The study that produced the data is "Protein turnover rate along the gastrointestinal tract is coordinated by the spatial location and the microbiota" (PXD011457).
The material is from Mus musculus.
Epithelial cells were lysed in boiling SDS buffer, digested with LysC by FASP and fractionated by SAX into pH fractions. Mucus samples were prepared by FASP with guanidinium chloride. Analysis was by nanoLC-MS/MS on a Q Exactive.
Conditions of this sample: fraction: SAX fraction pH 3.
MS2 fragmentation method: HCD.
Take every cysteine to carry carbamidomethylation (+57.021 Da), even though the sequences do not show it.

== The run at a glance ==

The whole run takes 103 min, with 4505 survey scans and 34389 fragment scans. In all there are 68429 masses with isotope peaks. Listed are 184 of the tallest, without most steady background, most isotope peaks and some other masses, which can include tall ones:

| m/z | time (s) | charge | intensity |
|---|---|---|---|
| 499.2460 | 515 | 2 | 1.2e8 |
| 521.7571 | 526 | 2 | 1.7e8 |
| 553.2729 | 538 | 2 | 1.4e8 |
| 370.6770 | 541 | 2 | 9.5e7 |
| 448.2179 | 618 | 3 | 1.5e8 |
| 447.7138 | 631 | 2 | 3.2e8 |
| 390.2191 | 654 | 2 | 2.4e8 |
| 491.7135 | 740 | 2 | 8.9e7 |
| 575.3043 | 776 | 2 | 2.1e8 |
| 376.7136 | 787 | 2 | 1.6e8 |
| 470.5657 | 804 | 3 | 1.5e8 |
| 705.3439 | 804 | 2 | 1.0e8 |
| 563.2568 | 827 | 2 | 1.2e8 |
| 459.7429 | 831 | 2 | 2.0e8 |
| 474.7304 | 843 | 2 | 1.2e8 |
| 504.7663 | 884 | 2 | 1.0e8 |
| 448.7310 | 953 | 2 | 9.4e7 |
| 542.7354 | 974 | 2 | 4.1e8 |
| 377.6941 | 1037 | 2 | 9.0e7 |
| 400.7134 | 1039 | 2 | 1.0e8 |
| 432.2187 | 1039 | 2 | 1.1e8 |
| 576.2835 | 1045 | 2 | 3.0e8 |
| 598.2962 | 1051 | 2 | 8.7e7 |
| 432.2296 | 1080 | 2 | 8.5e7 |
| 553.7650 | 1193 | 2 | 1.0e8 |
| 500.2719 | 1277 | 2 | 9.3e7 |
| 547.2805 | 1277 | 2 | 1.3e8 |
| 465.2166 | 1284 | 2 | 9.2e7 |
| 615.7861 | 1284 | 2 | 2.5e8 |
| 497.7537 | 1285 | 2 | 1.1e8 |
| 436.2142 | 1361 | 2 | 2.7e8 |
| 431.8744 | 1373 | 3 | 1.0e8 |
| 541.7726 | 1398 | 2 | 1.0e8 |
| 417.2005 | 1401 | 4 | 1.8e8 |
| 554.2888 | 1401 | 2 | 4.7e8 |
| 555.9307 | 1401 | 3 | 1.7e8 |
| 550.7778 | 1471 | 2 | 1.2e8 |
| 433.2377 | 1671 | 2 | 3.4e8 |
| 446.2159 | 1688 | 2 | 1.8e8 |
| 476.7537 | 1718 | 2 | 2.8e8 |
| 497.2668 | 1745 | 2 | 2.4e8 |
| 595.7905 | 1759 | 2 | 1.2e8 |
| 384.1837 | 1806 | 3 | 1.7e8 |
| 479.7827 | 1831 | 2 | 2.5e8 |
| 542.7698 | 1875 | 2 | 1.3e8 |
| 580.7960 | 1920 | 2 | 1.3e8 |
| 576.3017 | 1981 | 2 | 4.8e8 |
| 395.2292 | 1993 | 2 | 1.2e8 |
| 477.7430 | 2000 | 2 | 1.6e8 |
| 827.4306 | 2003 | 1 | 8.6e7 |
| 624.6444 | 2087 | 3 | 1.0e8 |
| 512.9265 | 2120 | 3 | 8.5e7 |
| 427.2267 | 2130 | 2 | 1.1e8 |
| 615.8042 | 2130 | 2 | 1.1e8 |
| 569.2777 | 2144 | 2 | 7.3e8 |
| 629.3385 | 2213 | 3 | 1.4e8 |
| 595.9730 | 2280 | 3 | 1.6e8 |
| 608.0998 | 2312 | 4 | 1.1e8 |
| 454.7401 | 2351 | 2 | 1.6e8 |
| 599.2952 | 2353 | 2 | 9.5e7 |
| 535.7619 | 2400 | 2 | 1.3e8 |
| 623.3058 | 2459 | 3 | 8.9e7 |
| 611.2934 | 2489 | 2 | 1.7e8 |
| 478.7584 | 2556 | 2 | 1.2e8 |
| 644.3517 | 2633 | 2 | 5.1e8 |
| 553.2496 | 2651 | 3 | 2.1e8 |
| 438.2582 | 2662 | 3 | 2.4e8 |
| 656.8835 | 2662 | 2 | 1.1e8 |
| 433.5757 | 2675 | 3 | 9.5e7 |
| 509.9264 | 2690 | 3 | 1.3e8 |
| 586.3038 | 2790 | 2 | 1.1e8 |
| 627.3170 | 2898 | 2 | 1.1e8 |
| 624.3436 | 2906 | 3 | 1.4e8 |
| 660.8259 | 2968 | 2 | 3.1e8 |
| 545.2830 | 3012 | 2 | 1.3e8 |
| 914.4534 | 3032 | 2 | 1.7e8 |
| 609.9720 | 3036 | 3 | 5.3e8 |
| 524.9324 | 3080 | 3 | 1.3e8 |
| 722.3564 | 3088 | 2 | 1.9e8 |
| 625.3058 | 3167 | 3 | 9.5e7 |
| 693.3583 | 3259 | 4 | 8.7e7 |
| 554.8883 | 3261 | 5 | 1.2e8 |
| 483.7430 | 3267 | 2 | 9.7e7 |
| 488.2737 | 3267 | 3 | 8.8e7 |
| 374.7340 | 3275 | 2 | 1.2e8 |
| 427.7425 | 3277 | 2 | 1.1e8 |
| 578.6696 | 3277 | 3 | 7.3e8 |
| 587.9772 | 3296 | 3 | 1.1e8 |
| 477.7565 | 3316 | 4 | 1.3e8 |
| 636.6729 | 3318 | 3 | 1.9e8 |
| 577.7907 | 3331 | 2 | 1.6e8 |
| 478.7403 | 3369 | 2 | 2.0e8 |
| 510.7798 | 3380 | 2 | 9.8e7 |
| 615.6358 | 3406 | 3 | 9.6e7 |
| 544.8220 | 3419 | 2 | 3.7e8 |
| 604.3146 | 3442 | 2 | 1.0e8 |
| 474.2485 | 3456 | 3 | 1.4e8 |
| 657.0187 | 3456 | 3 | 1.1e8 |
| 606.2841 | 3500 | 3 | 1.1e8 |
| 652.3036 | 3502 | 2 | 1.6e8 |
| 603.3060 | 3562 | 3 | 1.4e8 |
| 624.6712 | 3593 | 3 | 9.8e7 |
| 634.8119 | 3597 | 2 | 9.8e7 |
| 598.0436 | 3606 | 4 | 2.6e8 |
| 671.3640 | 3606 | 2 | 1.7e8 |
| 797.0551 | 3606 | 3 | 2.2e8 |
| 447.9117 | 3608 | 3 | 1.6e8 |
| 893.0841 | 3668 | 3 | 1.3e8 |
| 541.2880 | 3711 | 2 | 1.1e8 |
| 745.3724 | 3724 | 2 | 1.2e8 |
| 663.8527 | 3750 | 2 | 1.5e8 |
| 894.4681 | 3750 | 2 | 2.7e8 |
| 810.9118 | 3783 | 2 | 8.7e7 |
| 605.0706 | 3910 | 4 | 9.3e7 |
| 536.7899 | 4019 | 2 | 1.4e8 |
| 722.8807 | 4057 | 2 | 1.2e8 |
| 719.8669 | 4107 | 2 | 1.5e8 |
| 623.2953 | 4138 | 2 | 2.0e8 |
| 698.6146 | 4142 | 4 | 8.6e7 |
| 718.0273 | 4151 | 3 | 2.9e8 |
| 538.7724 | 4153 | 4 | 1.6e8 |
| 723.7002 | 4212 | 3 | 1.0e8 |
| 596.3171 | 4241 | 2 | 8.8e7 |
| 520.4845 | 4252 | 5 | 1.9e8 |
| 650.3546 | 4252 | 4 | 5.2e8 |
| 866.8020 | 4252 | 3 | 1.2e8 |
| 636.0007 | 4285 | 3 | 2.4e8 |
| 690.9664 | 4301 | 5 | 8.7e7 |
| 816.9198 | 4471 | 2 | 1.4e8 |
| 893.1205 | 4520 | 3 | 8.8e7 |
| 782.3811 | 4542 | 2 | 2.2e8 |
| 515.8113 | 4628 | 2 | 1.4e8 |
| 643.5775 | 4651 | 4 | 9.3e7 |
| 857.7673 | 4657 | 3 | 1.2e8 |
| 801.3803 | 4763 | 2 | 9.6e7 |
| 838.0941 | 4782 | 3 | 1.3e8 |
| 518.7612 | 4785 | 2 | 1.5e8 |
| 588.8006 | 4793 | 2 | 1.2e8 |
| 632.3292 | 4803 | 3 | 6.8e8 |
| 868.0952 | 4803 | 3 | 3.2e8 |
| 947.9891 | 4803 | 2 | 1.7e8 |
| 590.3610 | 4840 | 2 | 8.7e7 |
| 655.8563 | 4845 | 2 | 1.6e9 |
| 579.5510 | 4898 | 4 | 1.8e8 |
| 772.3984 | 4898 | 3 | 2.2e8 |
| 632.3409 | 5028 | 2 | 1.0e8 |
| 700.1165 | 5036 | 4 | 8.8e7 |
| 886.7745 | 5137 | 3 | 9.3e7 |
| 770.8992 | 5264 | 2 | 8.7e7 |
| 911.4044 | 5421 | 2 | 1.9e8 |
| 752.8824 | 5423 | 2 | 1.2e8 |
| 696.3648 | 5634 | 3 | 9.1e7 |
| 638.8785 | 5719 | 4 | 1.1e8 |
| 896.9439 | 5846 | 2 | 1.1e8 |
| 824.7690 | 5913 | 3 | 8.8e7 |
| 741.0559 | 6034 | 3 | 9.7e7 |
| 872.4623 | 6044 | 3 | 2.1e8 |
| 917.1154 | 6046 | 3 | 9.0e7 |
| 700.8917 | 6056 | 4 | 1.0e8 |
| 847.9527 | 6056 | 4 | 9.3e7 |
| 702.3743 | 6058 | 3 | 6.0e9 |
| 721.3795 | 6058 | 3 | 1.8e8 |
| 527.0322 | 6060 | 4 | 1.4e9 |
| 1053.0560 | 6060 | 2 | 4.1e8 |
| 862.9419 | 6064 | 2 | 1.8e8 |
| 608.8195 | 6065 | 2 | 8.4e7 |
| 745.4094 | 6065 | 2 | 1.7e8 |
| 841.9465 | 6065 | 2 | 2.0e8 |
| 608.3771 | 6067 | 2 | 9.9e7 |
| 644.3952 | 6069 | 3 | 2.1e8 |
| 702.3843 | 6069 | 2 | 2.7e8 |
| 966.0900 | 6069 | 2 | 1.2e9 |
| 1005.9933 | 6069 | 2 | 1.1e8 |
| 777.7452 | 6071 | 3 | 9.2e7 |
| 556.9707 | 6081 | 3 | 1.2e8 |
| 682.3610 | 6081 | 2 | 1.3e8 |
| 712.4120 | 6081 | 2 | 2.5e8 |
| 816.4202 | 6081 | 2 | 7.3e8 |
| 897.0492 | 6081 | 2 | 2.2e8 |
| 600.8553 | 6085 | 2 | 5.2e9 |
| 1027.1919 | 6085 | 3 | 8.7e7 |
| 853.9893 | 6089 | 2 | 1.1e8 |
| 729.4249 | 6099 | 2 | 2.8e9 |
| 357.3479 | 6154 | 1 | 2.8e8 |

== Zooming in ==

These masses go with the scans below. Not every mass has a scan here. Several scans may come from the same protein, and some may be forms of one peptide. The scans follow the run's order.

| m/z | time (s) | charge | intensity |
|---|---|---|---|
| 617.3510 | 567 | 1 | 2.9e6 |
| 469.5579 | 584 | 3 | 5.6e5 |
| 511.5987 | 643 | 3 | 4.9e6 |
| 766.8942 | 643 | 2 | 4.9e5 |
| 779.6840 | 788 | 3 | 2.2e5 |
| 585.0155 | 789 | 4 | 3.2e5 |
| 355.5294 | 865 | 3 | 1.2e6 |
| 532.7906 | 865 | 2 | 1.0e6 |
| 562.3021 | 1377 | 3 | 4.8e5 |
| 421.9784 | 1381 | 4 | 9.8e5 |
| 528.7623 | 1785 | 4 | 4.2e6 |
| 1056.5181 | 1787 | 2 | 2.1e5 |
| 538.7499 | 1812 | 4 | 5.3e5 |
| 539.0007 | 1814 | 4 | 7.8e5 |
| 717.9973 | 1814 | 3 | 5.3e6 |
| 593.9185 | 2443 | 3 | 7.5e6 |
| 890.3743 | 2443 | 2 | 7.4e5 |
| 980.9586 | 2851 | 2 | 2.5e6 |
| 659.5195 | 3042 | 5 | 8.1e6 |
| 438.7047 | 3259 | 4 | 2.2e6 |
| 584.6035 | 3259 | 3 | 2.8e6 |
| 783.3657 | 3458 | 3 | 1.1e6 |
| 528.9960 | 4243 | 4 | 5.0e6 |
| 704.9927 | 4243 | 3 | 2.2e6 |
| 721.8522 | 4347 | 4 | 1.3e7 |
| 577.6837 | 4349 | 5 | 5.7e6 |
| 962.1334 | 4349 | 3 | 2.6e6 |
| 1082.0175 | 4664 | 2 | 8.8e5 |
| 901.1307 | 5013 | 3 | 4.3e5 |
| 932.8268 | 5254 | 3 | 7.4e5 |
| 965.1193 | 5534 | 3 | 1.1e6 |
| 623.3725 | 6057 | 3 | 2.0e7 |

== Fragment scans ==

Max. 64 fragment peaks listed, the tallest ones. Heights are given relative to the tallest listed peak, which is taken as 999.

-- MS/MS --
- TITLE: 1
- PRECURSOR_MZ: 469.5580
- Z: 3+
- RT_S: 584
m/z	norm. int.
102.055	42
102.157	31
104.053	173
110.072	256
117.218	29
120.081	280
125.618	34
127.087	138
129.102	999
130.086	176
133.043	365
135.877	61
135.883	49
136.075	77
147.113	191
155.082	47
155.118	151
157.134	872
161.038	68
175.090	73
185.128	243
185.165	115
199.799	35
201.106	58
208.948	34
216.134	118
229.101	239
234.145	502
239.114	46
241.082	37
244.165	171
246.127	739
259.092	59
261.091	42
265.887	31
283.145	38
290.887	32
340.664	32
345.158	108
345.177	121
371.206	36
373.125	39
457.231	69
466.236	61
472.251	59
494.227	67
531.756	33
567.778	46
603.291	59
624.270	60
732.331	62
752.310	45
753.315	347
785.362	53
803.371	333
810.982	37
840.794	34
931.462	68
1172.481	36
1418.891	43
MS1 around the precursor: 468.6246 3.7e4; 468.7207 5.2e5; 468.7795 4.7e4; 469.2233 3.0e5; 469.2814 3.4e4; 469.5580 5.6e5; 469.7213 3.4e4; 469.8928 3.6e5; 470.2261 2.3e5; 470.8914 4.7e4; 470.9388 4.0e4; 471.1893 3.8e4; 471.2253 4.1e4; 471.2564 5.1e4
Sequence: CLAMKAEMTHSK
Certainty: 0.99
Other contenders: nothing close
Source protein: Epithelial cell adhesion molecule (Epcam, Q99JW5)
Peak identities: 102.055 is imm. E; 104.053 is imm. M; 110.072 is imm. H; 129.102 is y1-H2O; 130.086 is y1-NH3; 133.043 is a1; 147.113 is y1; 157.134 is int. LA-CO; 185.128 is int. LA; 216.134 is y2-H2O; 234.145 is y2; 239.114 is int. TH; 246.127 is a2; 261.091 is int. EM; 345.158 is b3; 371.206 is y3; 457.231 is y8-H2O++; 466.236 is y8++; 472.251 is y4; 531.756 is y9++; 603.291 is y5; 732.331 is y6; 785.362 is y7-H2O; 803.371 is y7; 931.462 is y8

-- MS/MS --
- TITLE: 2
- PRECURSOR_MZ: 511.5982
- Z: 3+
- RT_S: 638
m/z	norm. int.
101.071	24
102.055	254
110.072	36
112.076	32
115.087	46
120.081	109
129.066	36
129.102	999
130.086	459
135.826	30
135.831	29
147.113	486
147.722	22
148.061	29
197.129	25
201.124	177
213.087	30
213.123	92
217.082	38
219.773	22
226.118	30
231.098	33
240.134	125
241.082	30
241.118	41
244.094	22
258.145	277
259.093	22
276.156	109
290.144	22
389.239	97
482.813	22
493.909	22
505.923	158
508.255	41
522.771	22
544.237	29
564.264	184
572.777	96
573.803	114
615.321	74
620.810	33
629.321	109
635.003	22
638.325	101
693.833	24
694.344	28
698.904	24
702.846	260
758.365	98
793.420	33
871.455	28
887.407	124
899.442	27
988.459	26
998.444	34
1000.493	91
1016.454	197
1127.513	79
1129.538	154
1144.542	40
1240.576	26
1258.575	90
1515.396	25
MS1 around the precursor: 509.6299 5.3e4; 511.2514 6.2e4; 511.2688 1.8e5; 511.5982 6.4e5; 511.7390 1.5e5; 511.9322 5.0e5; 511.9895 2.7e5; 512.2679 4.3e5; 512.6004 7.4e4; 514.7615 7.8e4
Sequence: KEETLREEELEK
Certainty: 0.99
Other contenders: nothing close
Source protein: Small ribosomal subunit protein mS25 (Mrps25, Q9D125)
Peak identities: 102.055 is imm. E; 129.102 is y1-H2O; 130.086 is y1-NH3; 147.113 is y1; 213.087 is int. ET-H2O; 231.098 is int. ET; 240.134 is b2-H2O; 241.082 is int. EE-H2O; 241.118 is b2-NH3; 258.145 is b2; 259.093 is int. EE; 276.156 is y2; 389.239 is y3; 505.923 is prec-NH3+++; 508.255 is b8++; 544.237 is int. REEE; 564.264 is b9-NH3++; 572.777 is b9++; 573.803 is y9++; 620.810 is b10-NH3++; 629.321 is b10++; 638.325 is y10++; 702.846 is y11++; 1127.513 is b9-NH3; 1144.542 is b9

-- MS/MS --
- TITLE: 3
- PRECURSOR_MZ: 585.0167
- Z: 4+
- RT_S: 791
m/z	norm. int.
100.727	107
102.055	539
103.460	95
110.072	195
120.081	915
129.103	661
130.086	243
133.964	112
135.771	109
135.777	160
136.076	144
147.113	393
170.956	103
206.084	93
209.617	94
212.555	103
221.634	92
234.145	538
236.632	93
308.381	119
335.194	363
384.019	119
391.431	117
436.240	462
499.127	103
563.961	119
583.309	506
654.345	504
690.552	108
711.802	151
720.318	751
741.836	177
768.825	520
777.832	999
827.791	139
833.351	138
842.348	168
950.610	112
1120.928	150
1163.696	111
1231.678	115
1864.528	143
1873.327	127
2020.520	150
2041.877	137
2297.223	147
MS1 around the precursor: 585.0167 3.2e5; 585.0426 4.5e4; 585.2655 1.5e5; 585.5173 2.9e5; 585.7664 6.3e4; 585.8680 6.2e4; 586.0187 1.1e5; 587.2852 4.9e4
Sequence: SYYRRTHSDASDDEAFTTSK
Certainty: 0.90
Other contenders: nothing close
Source protein: Rho GTPase-activating protein 5 (Arhgap5, P97393)
Peak identities: 102.055 is imm. E; 110.072 is imm. H; 120.081 is imm. F; 129.103 is y1-H2O; 130.086 is y1-NH3; 136.076 is imm. Y; 147.113 is y1; 209.617 is y4-H2O++; 234.145 is y2; 335.194 is y3; 436.240 is y4; 583.309 is y5; 654.345 is y6; 711.802 is b12-NH3++; 720.318 is b12++; 768.825 is b13-H2O++; 777.832 is b13++; 833.351 is b14-H2O++; 842.348 is b14++

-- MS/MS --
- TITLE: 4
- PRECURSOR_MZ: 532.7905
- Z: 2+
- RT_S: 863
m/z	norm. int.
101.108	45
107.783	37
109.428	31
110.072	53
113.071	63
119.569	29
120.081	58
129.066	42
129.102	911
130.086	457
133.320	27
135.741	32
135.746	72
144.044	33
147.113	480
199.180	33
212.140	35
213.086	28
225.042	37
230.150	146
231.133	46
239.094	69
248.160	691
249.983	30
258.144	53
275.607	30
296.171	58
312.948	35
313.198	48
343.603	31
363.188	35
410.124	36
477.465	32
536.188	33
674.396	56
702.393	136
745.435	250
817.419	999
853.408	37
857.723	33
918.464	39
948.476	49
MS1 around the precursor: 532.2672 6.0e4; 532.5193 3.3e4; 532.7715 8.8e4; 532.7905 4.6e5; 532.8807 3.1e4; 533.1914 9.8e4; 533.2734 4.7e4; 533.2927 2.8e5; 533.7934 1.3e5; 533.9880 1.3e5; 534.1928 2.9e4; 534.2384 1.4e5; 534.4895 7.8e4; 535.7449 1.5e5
Sequence: VGRLFEDTK
Certainty: 0.95
Other contenders: nothing close
Source protein: Testin (Tes, P47226)
Peak identities: 101.108 is imm. K; 120.081 is imm. F; 129.102 is a2; 130.086 is y1-NH3; 147.113 is y1; 230.150 is y2-H2O; 231.133 is y2-NH3; 248.160 is y2; 296.171 is b3-NH3; 313.198 is b3; 363.188 is y3; 674.396 is a6; 702.393 is b6; 817.419 is b7; 918.464 is b8; 948.476 is y8-NH3

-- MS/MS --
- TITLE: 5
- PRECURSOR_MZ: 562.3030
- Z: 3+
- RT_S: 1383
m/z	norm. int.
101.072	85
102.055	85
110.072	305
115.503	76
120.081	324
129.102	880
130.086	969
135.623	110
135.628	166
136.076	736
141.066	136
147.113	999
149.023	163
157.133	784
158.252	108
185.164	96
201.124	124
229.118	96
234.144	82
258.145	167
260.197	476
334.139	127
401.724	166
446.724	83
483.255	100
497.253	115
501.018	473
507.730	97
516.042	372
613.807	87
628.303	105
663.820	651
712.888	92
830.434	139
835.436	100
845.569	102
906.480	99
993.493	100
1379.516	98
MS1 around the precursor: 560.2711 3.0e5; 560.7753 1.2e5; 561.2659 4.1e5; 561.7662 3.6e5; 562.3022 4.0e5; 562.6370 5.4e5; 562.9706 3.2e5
Sequence: ALQHRSHYFEGVLK
Certainty: 0.90
Other contenders: nothing close
Source protein: 5'-AMP-activated protein kinase subunit gamma-1 (Prkag1, O54950)
Peak identities: 101.072 is imm. Q; 102.055 is imm. E; 110.072 is imm. H; 120.081 is imm. F; 129.102 is y1-H2O; 130.086 is y1-NH3; 136.076 is imm. Y; 147.113 is y1; 157.133 is a2; 260.197 is y2; 334.139 is int. FEG; 497.253 is b8++; 663.820 is b11++; 830.434 is b7; 993.493 is b8

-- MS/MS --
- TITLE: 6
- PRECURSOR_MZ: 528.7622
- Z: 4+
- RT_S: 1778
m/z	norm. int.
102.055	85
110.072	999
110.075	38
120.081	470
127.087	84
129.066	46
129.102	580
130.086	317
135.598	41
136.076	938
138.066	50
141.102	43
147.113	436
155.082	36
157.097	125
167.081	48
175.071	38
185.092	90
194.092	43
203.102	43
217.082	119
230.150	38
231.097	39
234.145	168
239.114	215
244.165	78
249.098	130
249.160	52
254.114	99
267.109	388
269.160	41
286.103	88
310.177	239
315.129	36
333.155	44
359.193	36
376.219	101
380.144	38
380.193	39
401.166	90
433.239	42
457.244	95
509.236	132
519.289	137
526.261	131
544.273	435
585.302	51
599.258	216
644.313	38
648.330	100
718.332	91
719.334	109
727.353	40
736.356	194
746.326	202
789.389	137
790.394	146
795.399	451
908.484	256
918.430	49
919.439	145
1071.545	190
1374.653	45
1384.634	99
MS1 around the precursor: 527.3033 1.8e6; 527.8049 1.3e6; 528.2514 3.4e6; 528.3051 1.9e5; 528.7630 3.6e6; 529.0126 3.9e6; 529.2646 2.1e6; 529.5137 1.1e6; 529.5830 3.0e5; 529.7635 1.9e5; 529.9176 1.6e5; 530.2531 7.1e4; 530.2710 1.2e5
Sequence: KTEQGPPSSEYIFERESK
Certainty: 0.99
Other contenders: nothing close
Source protein: Ornithine aminotransferase, mitochondrial (Oat, P29758)
Peak identities: 102.055 is imm. E; 120.081 is imm. F; 127.087 is int. GP-CO; 129.102 is y1-H2O; 130.086 is y1-NH3; 136.076 is imm. Y; 147.113 is y1; 155.082 is int. GP; 157.097 is int. PS-CO; 167.081 is int. PS-H2O; 175.071 is int. SS; 185.092 is int. PS; 203.102 is int. TE-CO; 217.082 is int. SE; 230.150 is b2; 231.097 is int. TE; 234.145 is y2; 315.129 is int. EQG; 359.193 is b3; 380.144 is int. SEY; 380.193 is int. QGPP; 401.166 is int. PSSE; 519.289 is y4; 526.261 is b5-H2O; 544.273 is b5; 644.313 is y10++; 648.330 is y5; 727.353 is y12-H2O++; 736.356 is y12++; 795.399 is y6; 908.484 is y7; 1071.545 is y8; 1374.653 is y11
Probable second peptide in the scan: HEGFGAFYK (2+), giving 267.109 is b2; 310.177 is y2; 457.244 is y3; 585.302 is y5; 599.258 is b6; 746.326 is b7; 789.389 is y7; 918.430 is y8

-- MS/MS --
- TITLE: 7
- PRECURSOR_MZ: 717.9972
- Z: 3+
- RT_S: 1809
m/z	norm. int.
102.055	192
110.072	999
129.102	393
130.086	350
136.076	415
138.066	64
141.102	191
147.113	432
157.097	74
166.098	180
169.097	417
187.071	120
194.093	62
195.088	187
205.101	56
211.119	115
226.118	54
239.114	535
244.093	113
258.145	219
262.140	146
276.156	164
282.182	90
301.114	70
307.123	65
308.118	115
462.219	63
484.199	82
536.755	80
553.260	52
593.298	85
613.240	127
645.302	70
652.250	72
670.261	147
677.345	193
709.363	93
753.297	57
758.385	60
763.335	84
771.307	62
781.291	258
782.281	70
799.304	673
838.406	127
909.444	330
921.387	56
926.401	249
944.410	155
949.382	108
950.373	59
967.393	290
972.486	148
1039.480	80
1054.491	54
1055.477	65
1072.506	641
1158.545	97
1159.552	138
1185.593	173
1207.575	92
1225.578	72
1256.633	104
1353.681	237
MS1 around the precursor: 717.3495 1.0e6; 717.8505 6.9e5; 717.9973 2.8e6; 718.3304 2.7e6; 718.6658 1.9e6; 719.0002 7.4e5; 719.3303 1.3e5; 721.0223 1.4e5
Sequence: HTMNEGEPAIYAERAGYDK
Certainty: 0.99
Other contenders: nothing close
Source protein: a variant or close relative of Testin (Tes, P47226)
Peak identities: 102.055 is imm. E; 110.072 is imm. H; 129.102 is y1-H2O; 130.086 is y1-NH3; 136.076 is imm. Y; 141.102 is int. PA-CO; 147.113 is y1; 169.097 is int. PA; 187.071 is int. EG; 211.119 is a2; 239.114 is b2; 244.093 is int. NE; 262.140 is y2; 282.182 is int. PAI; 301.114 is int. NEG; 307.123 is b5++; 484.199 is b4; 536.755 is y9++; 553.260 is y5; 593.298 is y10++; 613.240 is b5; 652.250 is b6-H2O; 670.261 is b6; 677.345 is y12++; 709.363 is y6; 771.307 is a7; 781.291 is b7-H2O; 782.281 is b7-NH3; 799.304 is b7; 838.406 is y7; 909.444 is y8; 949.382 is b9-H2O; 950.373 is b9-NH3; 967.393 is b9; 1054.491 is y9-H2O; 1055.477 is y9-NH3; 1072.506 is y9; 1185.593 is y10; 1256.633 is y11; 1353.681 is y12
Probable second peptide in the scan: ERVMEIVDADEK (2+), giving 276.156 is y2; 462.219 is y4; 645.302 is b5; 758.385 is b6; 972.486 is b8; 1158.545 is b10

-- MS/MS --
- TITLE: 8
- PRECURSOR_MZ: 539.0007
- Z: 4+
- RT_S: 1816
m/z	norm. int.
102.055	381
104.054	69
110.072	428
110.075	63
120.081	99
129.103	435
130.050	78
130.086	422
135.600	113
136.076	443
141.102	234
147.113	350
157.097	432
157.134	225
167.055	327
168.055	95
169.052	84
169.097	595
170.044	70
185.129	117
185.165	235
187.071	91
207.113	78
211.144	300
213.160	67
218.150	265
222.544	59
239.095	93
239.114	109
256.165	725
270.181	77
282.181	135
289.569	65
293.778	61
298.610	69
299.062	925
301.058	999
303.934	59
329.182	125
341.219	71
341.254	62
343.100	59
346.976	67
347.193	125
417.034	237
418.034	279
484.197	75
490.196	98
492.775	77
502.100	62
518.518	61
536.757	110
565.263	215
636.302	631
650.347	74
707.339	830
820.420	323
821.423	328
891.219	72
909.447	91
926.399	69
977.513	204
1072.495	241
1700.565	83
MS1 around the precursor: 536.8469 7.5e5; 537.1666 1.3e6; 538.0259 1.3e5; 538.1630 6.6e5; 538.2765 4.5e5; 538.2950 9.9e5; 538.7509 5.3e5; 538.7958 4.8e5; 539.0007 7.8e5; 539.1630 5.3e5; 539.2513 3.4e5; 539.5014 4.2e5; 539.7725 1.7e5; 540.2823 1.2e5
Sequence: HTMNEGEPAIYAERAGYDK picked at isotope +1
Certainty: 0.90
Other contenders: nothing close
Source protein: a variant or close relative of Testin (Tes, P47226)
Peak identities: 102.055 is imm. E; 104.054 is imm. M; 110.072 is imm. H; 129.103 is y1-H2O; 130.086 is y1-NH3; 136.076 is imm. Y; 147.113 is y1; 239.114 is b2; 298.610 is b5-NH3++; 484.197 is b4; 536.757 is y9++; 909.447 is y8

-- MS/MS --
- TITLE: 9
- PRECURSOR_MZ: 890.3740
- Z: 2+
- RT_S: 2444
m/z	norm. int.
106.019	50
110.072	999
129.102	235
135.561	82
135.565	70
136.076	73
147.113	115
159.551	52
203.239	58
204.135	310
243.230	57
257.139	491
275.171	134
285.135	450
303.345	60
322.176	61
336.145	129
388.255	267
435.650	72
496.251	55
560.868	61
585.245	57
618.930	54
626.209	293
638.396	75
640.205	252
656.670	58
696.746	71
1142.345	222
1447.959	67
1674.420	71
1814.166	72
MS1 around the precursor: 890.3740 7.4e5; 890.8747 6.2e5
Sequence: HFCCFDCDHILAGK
Certainty: 0.99
Other contenders: nothing close
Source protein: Testin (Tes, P47226)
Peak identities: 110.072 is imm. H; 129.102 is y1-H2O; 147.113 is y1; 204.135 is y2; 257.139 is a2; 275.171 is y3; 285.135 is b2; 388.255 is y4; 638.396 is y6; 640.205 is b9++; 696.746 is b10++; 1142.345 is b8

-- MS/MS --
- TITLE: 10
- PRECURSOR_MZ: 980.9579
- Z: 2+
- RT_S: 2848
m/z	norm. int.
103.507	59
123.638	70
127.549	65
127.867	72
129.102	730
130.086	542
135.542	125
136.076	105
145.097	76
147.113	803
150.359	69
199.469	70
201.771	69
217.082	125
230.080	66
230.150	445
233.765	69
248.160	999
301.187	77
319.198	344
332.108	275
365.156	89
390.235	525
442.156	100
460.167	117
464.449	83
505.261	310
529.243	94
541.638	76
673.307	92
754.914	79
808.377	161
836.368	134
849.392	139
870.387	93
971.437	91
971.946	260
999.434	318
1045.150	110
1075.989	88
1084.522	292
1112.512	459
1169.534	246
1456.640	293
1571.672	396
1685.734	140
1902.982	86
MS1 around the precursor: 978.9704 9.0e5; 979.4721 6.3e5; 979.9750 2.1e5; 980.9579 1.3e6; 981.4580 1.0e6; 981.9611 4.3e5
Sequence: ENRLCYYIGATDDAATK
Certainty: 0.99
Other contenders: nothing close
Source protein: Mesencephalic astrocyte-derived neurotrophic factor (Manf, Q9CXI5)
Peak identities: 129.102 is y1-H2O; 130.086 is y1-NH3; 136.076 is imm. Y; 147.113 is y1; 217.082 is int. TD; 230.150 is y2-H2O; 248.160 is y2; 301.187 is y3-H2O; 319.198 is y3; 332.108 is int. TDD; 390.235 is y4; 505.261 is y5; 673.307 is b5; 808.377 is a6; 836.368 is b6; 849.392 is y9; 971.437 is a7; 971.946 is prec-H2O++; 999.434 is b7; 1084.522 is a8; 1112.512 is b8; 1169.534 is b9; 1456.640 is b12; 1571.672 is b13

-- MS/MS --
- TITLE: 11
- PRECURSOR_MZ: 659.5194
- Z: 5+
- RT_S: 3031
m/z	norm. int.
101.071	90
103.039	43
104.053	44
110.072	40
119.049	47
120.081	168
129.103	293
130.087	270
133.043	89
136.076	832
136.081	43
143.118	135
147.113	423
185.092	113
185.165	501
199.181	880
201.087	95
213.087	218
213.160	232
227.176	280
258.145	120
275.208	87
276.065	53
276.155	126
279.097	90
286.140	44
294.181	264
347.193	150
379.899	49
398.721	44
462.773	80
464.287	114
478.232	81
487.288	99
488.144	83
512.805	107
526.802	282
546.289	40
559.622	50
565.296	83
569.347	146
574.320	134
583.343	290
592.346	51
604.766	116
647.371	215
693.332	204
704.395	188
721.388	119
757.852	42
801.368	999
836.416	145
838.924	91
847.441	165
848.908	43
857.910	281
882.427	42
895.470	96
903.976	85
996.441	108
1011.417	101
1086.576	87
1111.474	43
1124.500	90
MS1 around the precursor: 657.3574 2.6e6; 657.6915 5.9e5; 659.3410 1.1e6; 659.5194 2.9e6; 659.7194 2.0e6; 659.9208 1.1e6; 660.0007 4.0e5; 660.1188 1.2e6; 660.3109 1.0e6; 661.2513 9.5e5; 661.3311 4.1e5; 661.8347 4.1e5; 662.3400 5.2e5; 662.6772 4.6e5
Sequence: SGRRIKPEGAIQNNDGLYDPDCDEQGLFK picked at isotope +1
Certainty: 0.99
Other contenders: nothing close
Source protein: Epithelial cell adhesion molecule (Epcam, Q99JW5)
Peak identities: 101.071 is imm. Q; 120.081 is imm. F; 129.103 is y1-H2O; 130.087 is y1-NH3; 133.043 is imm. C(cam); 136.076 is imm. Y; 147.113 is y1; 286.140 is int. DGL; 294.181 is y2; 462.773 is b8++; 464.287 is y4; 488.144 is int. DPDC; 526.802 is b10++; 546.289 is b15+++; 565.296 is b16+++; 583.343 is b11++; 592.346 is y5; 604.766 is y10++; 647.371 is b12++; 704.395 is b13++; 721.388 is y6; 836.416 is y7; 838.924 is b16-NH3++; 847.441 is b16++; 895.470 is b17-NH3++; 903.976 is b17++; 996.441 is y8; 1111.474 is y9

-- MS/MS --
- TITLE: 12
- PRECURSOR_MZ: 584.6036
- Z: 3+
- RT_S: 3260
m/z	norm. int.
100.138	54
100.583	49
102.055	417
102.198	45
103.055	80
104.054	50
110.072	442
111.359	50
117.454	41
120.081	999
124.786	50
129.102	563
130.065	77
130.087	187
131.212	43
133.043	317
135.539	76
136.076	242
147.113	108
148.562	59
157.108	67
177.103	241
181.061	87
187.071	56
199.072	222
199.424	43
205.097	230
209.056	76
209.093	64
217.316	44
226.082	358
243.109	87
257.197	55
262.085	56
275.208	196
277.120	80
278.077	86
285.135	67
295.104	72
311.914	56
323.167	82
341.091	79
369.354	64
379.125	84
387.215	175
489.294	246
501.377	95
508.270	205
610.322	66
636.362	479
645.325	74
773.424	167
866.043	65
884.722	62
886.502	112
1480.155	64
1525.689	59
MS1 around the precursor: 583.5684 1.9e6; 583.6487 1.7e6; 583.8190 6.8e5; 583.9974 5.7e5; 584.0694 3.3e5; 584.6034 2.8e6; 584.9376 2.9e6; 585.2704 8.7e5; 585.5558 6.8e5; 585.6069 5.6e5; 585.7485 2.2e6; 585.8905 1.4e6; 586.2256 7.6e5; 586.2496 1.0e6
Sequence: ENCEGFELHFWRK
Certainty: 0.99
Other contenders: nothing close
Source protein: a variant or close relative of Testin (Tes, P47226)
Peak identities: 102.055 is a1; 110.072 is imm. H; 120.081 is imm. F; 129.102 is y1-H2O; 130.087 is y1-NH3; 133.043 is imm. C(cam); 147.113 is y1; 177.103 is int. GF-CO; 187.071 is int. EG; 205.097 is int. GF; 226.082 is b2-H2O; 277.120 is int. FE; 285.135 is int. HF; 387.215 is y5++; 489.294 is y3; 610.322 is y9++; 636.362 is y4; 773.424 is y5; 886.502 is y6

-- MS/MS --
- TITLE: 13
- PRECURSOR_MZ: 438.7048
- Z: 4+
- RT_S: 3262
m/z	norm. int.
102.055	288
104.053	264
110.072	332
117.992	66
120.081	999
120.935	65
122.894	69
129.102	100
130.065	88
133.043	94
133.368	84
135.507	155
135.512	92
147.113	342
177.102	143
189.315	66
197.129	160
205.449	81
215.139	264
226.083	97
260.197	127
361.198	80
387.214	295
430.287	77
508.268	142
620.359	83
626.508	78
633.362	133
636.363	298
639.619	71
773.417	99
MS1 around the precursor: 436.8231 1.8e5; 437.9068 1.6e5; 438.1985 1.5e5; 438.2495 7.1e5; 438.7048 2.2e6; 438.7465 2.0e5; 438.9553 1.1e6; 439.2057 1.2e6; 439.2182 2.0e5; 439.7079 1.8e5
The same neutral mass as scan 12, at another charge and at about the same time. Shared peaks include scan 12's y1, y4, y5 and y5++.
Sequence: ENCEGFELHFWRK
Certainty: 0.90
Other contenders: nothing close
Source protein: a variant or close relative of Testin (Tes, P47226)
Peak identities: 102.055 is a1; 110.072 is imm. H; 120.081 is imm. F; 129.102 is y1-H2O; 133.043 is imm. C(cam); 147.113 is y1; 226.083 is b2-H2O; 387.214 is y5++; 636.363 is y4; 773.417 is y5

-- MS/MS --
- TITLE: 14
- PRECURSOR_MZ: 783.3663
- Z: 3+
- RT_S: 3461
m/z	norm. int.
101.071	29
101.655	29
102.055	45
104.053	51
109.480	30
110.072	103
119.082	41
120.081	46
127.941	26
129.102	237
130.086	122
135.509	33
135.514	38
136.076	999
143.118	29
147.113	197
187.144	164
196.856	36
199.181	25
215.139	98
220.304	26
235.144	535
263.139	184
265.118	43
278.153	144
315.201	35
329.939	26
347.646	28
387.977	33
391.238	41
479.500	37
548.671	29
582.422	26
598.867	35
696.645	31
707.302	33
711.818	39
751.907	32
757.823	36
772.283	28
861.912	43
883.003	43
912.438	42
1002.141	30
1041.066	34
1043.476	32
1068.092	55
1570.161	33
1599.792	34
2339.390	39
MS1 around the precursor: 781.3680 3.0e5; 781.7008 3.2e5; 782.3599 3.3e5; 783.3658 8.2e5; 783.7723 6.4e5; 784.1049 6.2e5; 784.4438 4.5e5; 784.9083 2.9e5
Sequence: no reliable match

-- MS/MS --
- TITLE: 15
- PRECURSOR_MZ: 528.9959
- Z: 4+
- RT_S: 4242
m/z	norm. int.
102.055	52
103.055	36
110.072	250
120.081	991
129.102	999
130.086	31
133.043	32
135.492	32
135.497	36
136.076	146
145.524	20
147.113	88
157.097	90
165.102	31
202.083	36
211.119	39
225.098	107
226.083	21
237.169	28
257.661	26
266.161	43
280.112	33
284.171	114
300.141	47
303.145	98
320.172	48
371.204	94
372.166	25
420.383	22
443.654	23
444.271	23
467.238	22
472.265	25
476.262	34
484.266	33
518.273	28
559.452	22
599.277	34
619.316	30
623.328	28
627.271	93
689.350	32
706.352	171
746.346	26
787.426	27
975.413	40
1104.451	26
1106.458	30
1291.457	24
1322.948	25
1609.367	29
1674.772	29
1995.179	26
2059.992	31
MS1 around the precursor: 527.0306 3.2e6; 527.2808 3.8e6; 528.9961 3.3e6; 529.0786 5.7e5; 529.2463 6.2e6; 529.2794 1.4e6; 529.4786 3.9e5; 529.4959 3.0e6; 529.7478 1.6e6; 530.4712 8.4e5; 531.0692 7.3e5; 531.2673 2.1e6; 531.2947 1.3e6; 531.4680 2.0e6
Sequence: GVYRFCFSNEFSTFSHK
Certainty: 0.99
Other contenders: nothing close
Source protein: Transmembrane emp24 domain-containing protein 3 (Tmed3, Q78IS1)
Peak identities: 102.055 is imm. E; 110.072 is imm. H; 120.081 is imm. F; 129.102 is a2; 130.086 is y1-NH3; 133.043 is imm. C(cam); 136.076 is imm. Y; 147.113 is y1; 157.097 is b2; 202.083 is int. SN; 225.098 is int. SH; 266.161 is y2-H2O; 284.171 is y2; 320.172 is int. YR; 371.204 is y3; 372.166 is int. FSH; 467.238 is int. YRF; 476.262 is b4; 518.273 is y4; 619.316 is y5; 623.328 is b5; 627.271 is int. YRFC; 706.352 is y6; 975.413 is b16-NH3++

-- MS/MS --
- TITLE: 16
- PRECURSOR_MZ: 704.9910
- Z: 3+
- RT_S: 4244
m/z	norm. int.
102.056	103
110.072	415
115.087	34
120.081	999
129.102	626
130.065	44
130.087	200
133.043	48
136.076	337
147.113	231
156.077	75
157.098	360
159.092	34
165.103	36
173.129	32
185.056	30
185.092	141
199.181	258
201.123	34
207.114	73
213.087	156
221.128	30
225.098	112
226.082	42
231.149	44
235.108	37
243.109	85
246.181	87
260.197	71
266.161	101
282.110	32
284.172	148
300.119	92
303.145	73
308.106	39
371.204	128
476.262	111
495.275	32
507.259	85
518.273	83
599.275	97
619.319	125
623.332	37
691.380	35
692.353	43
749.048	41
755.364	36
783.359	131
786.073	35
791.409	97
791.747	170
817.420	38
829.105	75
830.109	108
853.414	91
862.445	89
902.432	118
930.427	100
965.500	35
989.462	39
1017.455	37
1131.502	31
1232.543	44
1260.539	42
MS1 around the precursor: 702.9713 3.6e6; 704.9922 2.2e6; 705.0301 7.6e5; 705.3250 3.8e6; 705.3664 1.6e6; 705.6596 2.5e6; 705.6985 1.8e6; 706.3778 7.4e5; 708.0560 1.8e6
Same neutral mass as scan 15, at another charge and at about the same time. The peaks in common include scan 15's b2, b4, b5, y1, y2, y3, y4 and y5.
Sequence: GVYRFCFSNEFSTFSHK
Certainty: 0.99
Other contenders: nothing close
Source protein: Transmembrane emp24 domain-containing protein 3 (Tmed3, Q78IS1)
Peak identities: 102.056 is imm. E; 110.072 is imm. H; 120.081 is imm. F; 129.102 is a2; 130.087 is y1-NH3; 133.043 is imm. C(cam); 136.076 is imm. Y; 147.113 is y1; 157.098 is b2; 207.114 is int. FS-CO; 225.098 is int. SH; 235.108 is int. FS; 266.161 is y2-H2O; 284.172 is y2; 308.106 is int. FC; 371.204 is y3; 476.262 is b4; 518.273 is y4; 619.319 is y5; 623.332 is b5; 755.364 is a6; 783.359 is b6; 853.414 is y7; 902.432 is a7; 930.427 is b7; 989.462 is a8; 1017.455 is b8; 1131.502 is b9; 1232.543 is a10; 1260.539 is b10

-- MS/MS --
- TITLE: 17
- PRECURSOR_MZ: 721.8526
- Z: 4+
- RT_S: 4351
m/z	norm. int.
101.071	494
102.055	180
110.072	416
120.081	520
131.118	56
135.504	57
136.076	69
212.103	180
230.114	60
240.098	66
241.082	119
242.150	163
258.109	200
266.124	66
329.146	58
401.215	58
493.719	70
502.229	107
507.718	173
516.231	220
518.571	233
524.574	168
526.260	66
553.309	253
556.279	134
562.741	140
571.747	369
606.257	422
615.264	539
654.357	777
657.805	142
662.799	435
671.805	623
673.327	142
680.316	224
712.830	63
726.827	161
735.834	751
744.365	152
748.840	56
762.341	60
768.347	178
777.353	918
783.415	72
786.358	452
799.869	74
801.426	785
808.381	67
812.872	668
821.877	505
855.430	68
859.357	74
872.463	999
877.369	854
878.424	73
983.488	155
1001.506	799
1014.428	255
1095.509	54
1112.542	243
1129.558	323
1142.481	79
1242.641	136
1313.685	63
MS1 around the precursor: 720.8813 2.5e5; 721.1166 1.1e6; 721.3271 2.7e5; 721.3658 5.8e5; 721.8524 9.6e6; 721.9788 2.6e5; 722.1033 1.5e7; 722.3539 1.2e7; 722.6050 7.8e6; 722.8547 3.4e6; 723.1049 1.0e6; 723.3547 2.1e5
Sequence: ERESPYDHQSLQTALQEAFTSRYK
Certainty: 0.98
Other contenders: nothing close
Source protein: Epithelial cell adhesion molecule (Epcam, Q99JW5)
Peak identities: 101.071 is imm. Q; 102.055 is a1; 110.072 is imm. H; 120.081 is imm. F; 136.076 is imm. Y; 212.103 is int. QT-H2O; 230.114 is int. QT; 240.098 is int. QE-H2O; 242.150 is int. LQ; 258.109 is int. QE; 266.124 is int. HQ; 329.146 is int. QEA; 401.215 is y6++; 502.229 is b4; 507.718 is b8++; 524.574 is b13+++; 553.309 is y4; 556.279 is y9-H2O++; 562.741 is b9-H2O++; 571.747 is b9++; 606.257 is b10-H2O++; 615.264 is b10++; 654.357 is y5; 662.799 is b11-H2O++; 671.805 is b11++; 726.827 is b12-H2O++; 735.834 is b12++; 762.341 is b6; 777.353 is b13-H2O++; 783.415 is y6-H2O; 786.358 is b13++; 801.426 is y6; 812.872 is b14-H2O++; 821.877 is b14++; 855.430 is y7-NH3; 859.357 is b7-H2O; 872.463 is y7; 877.369 is b7; 878.424 is b15++; 983.488 is y8-H2O; 1001.506 is y8; 1014.428 is b8; 1112.542 is y9-NH3; 1129.558 is y9; 1142.481 is b9; 1242.641 is y10; 1313.685 is y11

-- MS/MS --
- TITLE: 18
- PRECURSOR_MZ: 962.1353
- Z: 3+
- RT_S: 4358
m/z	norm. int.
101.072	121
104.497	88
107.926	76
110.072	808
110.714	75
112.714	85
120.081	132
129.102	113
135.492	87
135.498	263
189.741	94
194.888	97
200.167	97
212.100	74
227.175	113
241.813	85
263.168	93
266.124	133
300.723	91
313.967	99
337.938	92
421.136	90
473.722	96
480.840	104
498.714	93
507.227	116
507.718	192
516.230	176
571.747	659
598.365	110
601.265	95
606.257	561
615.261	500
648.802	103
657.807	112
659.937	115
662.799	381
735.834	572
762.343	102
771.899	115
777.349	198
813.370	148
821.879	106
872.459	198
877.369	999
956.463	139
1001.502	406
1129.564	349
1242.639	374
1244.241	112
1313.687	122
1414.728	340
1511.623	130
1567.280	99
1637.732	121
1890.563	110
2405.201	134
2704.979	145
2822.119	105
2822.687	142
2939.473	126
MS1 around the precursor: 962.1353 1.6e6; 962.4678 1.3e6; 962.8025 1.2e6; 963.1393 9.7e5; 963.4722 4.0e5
Same neutral mass as scan 17, in a different charge state and at about the same time. Recurring here: that scan's b10++, b12++, b14++, y7, y8, y9, y10 and y11.
Sequence: ERESPYDHQSLQTALQEAFTSRYK
Certainty: 0.99
Other contenders: nothing close
Source protein: Epithelial cell adhesion molecule (Epcam, Q99JW5)
Peak identities: 101.072 is imm. Q; 110.072 is imm. H; 120.081 is imm. F; 129.102 is y1-H2O; 266.124 is int. HQ; 498.714 is b8-H2O++; 507.718 is b8++; 571.747 is b9++; 606.257 is b10-H2O++; 615.261 is b10++; 662.799 is b11-H2O++; 735.834 is b12++; 762.343 is b6; 771.899 is y13++; 777.349 is b13-H2O++; 813.370 is b14-NH3++; 821.879 is b14++; 872.459 is y7; 877.369 is b7; 956.463 is prec-NH3+++; 1001.502 is y8; 1129.564 is y9; 1242.639 is y10; 1313.687 is y11; 1414.728 is y12

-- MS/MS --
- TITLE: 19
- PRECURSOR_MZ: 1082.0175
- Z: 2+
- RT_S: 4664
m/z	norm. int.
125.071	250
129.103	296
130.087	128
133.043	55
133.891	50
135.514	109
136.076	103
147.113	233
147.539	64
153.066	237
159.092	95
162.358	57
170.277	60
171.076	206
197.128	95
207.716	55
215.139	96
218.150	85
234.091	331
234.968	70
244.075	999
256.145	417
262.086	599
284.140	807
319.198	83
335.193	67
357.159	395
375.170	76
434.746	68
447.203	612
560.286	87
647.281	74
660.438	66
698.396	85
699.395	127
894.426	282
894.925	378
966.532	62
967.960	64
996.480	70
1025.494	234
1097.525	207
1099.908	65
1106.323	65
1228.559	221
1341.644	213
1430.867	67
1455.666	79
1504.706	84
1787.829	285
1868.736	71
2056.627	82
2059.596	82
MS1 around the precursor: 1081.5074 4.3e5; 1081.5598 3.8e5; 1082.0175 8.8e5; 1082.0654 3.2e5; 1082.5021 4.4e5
Sequence: CTIPWYIMTSGRTMESTK picked at isotope +1
Certainty: 0.90
Other contenders: nothing close
Source protein: UDP-N-acetylhexosamine pyrophosphorylase (Uap1, Q91YN5)
Peak identities: 129.103 is y1-H2O; 130.087 is y1-NH3; 133.043 is a1; 136.076 is imm. Y; 147.113 is y1; 159.092 is imm. W; 197.128 is int. TI-H2O; 215.139 is int. TI; 234.091 is a2; 244.075 is b2-H2O; 256.145 is int. PW-CO; 262.086 is b2; 284.140 is int. PW; 335.193 is y3; 357.159 is b3-H2O; 375.170 is b3; 447.203 is y4-NH3; 560.286 is int. IPWY; 894.426 is y15++; 894.925 is y15++ isotope; 996.480 is y9; 1097.525 is y10; 1228.559 is y11; 1341.644 is y12; 1504.706 is y13; 1787.829 is y15

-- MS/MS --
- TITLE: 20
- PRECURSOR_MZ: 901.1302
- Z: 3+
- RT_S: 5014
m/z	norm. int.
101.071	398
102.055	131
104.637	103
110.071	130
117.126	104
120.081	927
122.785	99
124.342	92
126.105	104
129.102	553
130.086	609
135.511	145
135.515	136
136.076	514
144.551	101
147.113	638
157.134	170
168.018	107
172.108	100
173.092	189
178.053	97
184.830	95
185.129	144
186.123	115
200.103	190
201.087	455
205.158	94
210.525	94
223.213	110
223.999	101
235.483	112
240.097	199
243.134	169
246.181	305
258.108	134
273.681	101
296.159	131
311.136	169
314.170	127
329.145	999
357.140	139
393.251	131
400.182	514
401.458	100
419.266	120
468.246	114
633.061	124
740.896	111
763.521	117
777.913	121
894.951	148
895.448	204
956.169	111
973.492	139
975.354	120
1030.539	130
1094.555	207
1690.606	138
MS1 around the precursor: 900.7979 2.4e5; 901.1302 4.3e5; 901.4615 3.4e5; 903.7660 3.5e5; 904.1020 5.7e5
Sequence: AEQAIEIGVFPERISQGSSGSYFVK picked at isotope +2
Certainty: 0.80
Other contenders: AEQAIEIGVFPERISQ(deam)GSSGSYFVK picked at isotope +1, probability 0.10
Either deamidation, or the instrument picked a heavier isotope.
Source protein: Phosphatidylinositol 4-kinase type 2-beta (Pi4k2b, Q8CBQ5)
Peak identities under the best match: 101.071 is imm. Q; 102.055 is imm. E; 120.081 is imm. F; 129.102 is y1-H2O; 130.086 is y1-NH3; 136.076 is imm. Y; 147.113 is y1; 157.134 is int. AI-CO; 172.108 is int. QA-CO; 173.092 is a2; 185.129 is int. AI; 200.103 is int. QA; 201.087 is b2; 240.097 is int. EQ-H2O; 243.134 is int. IE; 246.181 is y2; 258.108 is int. EQ; 296.159 is int. AIE-H2O; 311.136 is b3-H2O; 314.170 is int. AIE; 329.145 is b3; 393.251 is y3; 400.182 is b4; 894.951 is y16++; 895.448 is y16++ isotope

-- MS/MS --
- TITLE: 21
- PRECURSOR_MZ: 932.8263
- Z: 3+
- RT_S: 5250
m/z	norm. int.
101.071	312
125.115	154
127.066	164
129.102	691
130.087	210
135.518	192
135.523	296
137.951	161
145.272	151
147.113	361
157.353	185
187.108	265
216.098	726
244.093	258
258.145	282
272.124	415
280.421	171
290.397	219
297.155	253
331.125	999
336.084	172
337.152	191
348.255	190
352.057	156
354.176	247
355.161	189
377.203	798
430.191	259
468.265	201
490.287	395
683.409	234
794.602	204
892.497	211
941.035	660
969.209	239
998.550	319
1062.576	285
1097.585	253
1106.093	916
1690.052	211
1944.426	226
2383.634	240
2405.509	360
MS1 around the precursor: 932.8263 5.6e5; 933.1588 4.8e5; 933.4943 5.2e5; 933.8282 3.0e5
Sequence: VSQDGVSQDVSETVPRLPGELLITEK
Certainty: 0.90
Other contenders: nothing close
Source protein: Myotubularin (Mtm1, Q9Z2C5)
Peak identities: 101.071 is imm. Q; 129.102 is y1-H2O; 130.087 is y1-NH3; 147.113 is y1; 187.108 is b2; 216.098 is int. SQ; 244.093 is int. QD; 258.145 is y2-H2O; 272.124 is int. DGV; 297.155 is b3-H2O; 331.125 is int. SQD; 377.203 is y3; 430.191 is b4; 490.287 is y4; 683.409 is y12++; 941.035 is y17++; 998.550 is y18++; 1062.576 is y19++; 1097.585 is y20-NH3++; 1106.093 is y20++

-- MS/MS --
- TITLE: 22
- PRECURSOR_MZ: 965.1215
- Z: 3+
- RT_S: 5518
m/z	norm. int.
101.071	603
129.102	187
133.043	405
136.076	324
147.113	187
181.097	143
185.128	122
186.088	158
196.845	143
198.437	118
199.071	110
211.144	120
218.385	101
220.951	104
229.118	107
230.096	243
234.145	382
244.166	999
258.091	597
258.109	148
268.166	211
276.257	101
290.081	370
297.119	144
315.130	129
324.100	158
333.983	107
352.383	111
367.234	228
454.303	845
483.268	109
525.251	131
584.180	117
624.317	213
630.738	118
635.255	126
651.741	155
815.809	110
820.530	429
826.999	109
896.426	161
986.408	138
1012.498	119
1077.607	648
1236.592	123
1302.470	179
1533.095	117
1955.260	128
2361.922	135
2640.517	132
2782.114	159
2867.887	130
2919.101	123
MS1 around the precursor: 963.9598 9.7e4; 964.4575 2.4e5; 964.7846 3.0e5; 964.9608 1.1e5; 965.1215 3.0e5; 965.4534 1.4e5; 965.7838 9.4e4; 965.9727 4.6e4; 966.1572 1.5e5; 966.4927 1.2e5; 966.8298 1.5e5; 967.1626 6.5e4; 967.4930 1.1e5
Sequence: YCLRECMCEVEGQVPCPGLVPLPK picked at isotope +2
Certainty: 0.90
Other contenders: nothing close
Source protein: Small ribosomal subunit protein mS25 (Mrps25, Q9D125)
Peak identities: 101.071 is imm. Q; 129.102 is y1-H2O; 133.043 is imm. C(cam); 136.076 is imm. Y; 147.113 is y1; 244.166 is y2; 268.166 is int. PGL; 297.119 is int. EGQ-H2O; 315.130 is int. EGQ; 324.100 is b2; 367.234 is int. PGLV; 454.303 is y4; 525.251 is int. PCPGL; 624.317 is int. PCPGLV; 651.741 is b9++; 820.530 is y8; 1077.607 is y10; 1302.470 is b9

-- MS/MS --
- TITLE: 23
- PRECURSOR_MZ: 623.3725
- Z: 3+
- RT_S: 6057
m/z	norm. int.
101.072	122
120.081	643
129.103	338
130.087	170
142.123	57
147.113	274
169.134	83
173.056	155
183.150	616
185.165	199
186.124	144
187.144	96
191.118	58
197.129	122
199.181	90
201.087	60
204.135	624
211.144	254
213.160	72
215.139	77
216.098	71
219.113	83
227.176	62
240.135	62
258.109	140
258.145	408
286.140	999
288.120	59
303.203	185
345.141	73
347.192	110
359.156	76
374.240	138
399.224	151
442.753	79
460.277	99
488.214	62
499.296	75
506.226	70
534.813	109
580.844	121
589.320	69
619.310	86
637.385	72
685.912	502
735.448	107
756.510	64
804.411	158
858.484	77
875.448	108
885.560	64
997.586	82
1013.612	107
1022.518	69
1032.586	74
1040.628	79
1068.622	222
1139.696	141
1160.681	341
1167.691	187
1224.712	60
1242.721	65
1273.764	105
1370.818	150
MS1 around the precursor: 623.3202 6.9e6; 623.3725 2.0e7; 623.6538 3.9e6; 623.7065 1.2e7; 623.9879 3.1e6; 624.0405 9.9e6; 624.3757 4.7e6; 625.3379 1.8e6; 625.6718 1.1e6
Sequence: DGLIVPIFQERLLAVGK
Certainty: 0.99
Other contenders: nothing close
Source protein: Tissue alpha-L-fucosidase (Fuca1, Q99LJ1)
Peak identities: 101.072 is imm. Q; 120.081 is imm. F; 129.103 is y1-H2O; 130.087 is y1-NH3; 147.113 is y1; 169.134 is int. VP-CO; 173.056 is b2; 183.150 is int. PI-CO; 185.165 is int. IV-CO; 186.124 is y2-H2O; 197.129 is int. VP; 199.181 is int. LI-CO; 204.135 is y2; 211.144 is int. PI; 213.160 is int. IV; 227.176 is int. LI; 258.109 is int. QE; 258.145 is a3; 286.140 is b3; 303.203 is y3; 374.240 is y4; 399.224 is b4; 580.844 is y10++; 637.385 is y11++; 685.912 is y12++; 735.448 is y13++; 756.510 is y7; 885.560 is y8; 1013.612 is y9; 1160.681 is y10; 1273.764 is y11; 1370.818 is y12

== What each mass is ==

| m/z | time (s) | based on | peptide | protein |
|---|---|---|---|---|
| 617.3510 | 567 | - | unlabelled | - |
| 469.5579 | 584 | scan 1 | CLAMKAEMTHSK | Epcam |
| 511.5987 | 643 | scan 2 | KEETLREEELEK | Mrps25 |
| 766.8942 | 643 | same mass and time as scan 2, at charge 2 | KEETLREEELEK | Mrps25 |
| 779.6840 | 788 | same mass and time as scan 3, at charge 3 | SYYRRTHSDASDDEAFTTSK | Arhgap5 |
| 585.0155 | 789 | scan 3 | SYYRRTHSDASDDEAFTTSK | Arhgap5 |
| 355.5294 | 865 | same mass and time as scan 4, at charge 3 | VGRLFEDTK | Tes |
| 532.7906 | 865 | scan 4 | VGRLFEDTK | Tes |
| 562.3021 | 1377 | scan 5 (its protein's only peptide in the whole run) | ALQHRSHYFEGVLK | Prkag1 (rests on one peptide) |
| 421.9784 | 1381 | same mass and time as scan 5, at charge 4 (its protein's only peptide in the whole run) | ALQHRSHYFEGVLK | Prkag1 (rests on one peptide) |
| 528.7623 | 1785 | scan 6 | KTEQGPPSSEYIFERESK | Oat |
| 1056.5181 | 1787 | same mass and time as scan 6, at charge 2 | KTEQGPPSSEYIFERESK | Oat |
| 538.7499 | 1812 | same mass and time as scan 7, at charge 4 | HTMNEGEPAIYAERAGYDK | a variant or close relative of Tes |
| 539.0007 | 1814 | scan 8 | HTMNEGEPAIYAERAGYDK picked at isotope +1 | a variant or close relative of Tes |
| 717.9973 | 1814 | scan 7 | HTMNEGEPAIYAERAGYDK | a variant or close relative of Tes |
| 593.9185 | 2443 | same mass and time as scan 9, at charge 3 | HFCCFDCDHILAGK | Tes |
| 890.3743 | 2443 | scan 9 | HFCCFDCDHILAGK | Tes |
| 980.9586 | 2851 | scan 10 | ENRLCYYIGATDDAATK | Manf |
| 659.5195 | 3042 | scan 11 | SGRRIKPEGAIQNNDGLYDPDCDEQGLFK picked at isotope +1 | Epcam |
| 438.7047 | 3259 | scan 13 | ENCEGFELHFWRK | a variant or close relative of Tes |
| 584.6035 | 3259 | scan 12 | ENCEGFELHFWRK | a variant or close relative of Tes |
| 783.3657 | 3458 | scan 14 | unlabelled | - |
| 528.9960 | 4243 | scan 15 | GVYRFCFSNEFSTFSHK | Tmed3 |
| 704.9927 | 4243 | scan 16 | GVYRFCFSNEFSTFSHK | Tmed3 |
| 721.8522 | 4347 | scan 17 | ERESPYDHQSLQTALQEAFTSRYK | Epcam |
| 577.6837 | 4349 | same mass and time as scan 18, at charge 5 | ERESPYDHQSLQTALQEAFTSRYK | Epcam |
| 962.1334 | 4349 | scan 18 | ERESPYDHQSLQTALQEAFTSRYK | Epcam |
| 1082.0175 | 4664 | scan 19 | CTIPWYIMTSGRTMESTK picked at isotope +1 | Uap1 |
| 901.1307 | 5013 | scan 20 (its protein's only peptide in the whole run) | AEQAIEIGVFPERISQGSSGSYFVK picked at isotope +2 (uncertain) | Pi4k2b (rests on one peptide) |
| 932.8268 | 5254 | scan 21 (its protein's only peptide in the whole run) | VSQDGVSQDVSETVPRLPGELLITEK | Mtm1 (rests on one peptide) |
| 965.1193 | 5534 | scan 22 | YCLRECMCEVEGQVPCPGLVPLPK picked at isotope +2 | Mrps25 |
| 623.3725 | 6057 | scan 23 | DGLIVPIFQERLLAVGK | Fuca1 |

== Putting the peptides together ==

- Scans 1, 11, 17 and 18: 3 peptides of Epithelial cell adhesion molecule (Epcam, Q99JW5). These scans cover residues 66-106 and 152-175 of its 315 residues.
- Scans 2 and 22: 2 peptides of Small ribosomal subunit protein mS25 (Mrps25, Q9D125). These scans cover residues 109-120 and 134-157 of its 171 residues.
- Scans 4, 7, 8, 9, 12 and 13: 4 peptides of Testin (Tes, P47226) or of its close relatives.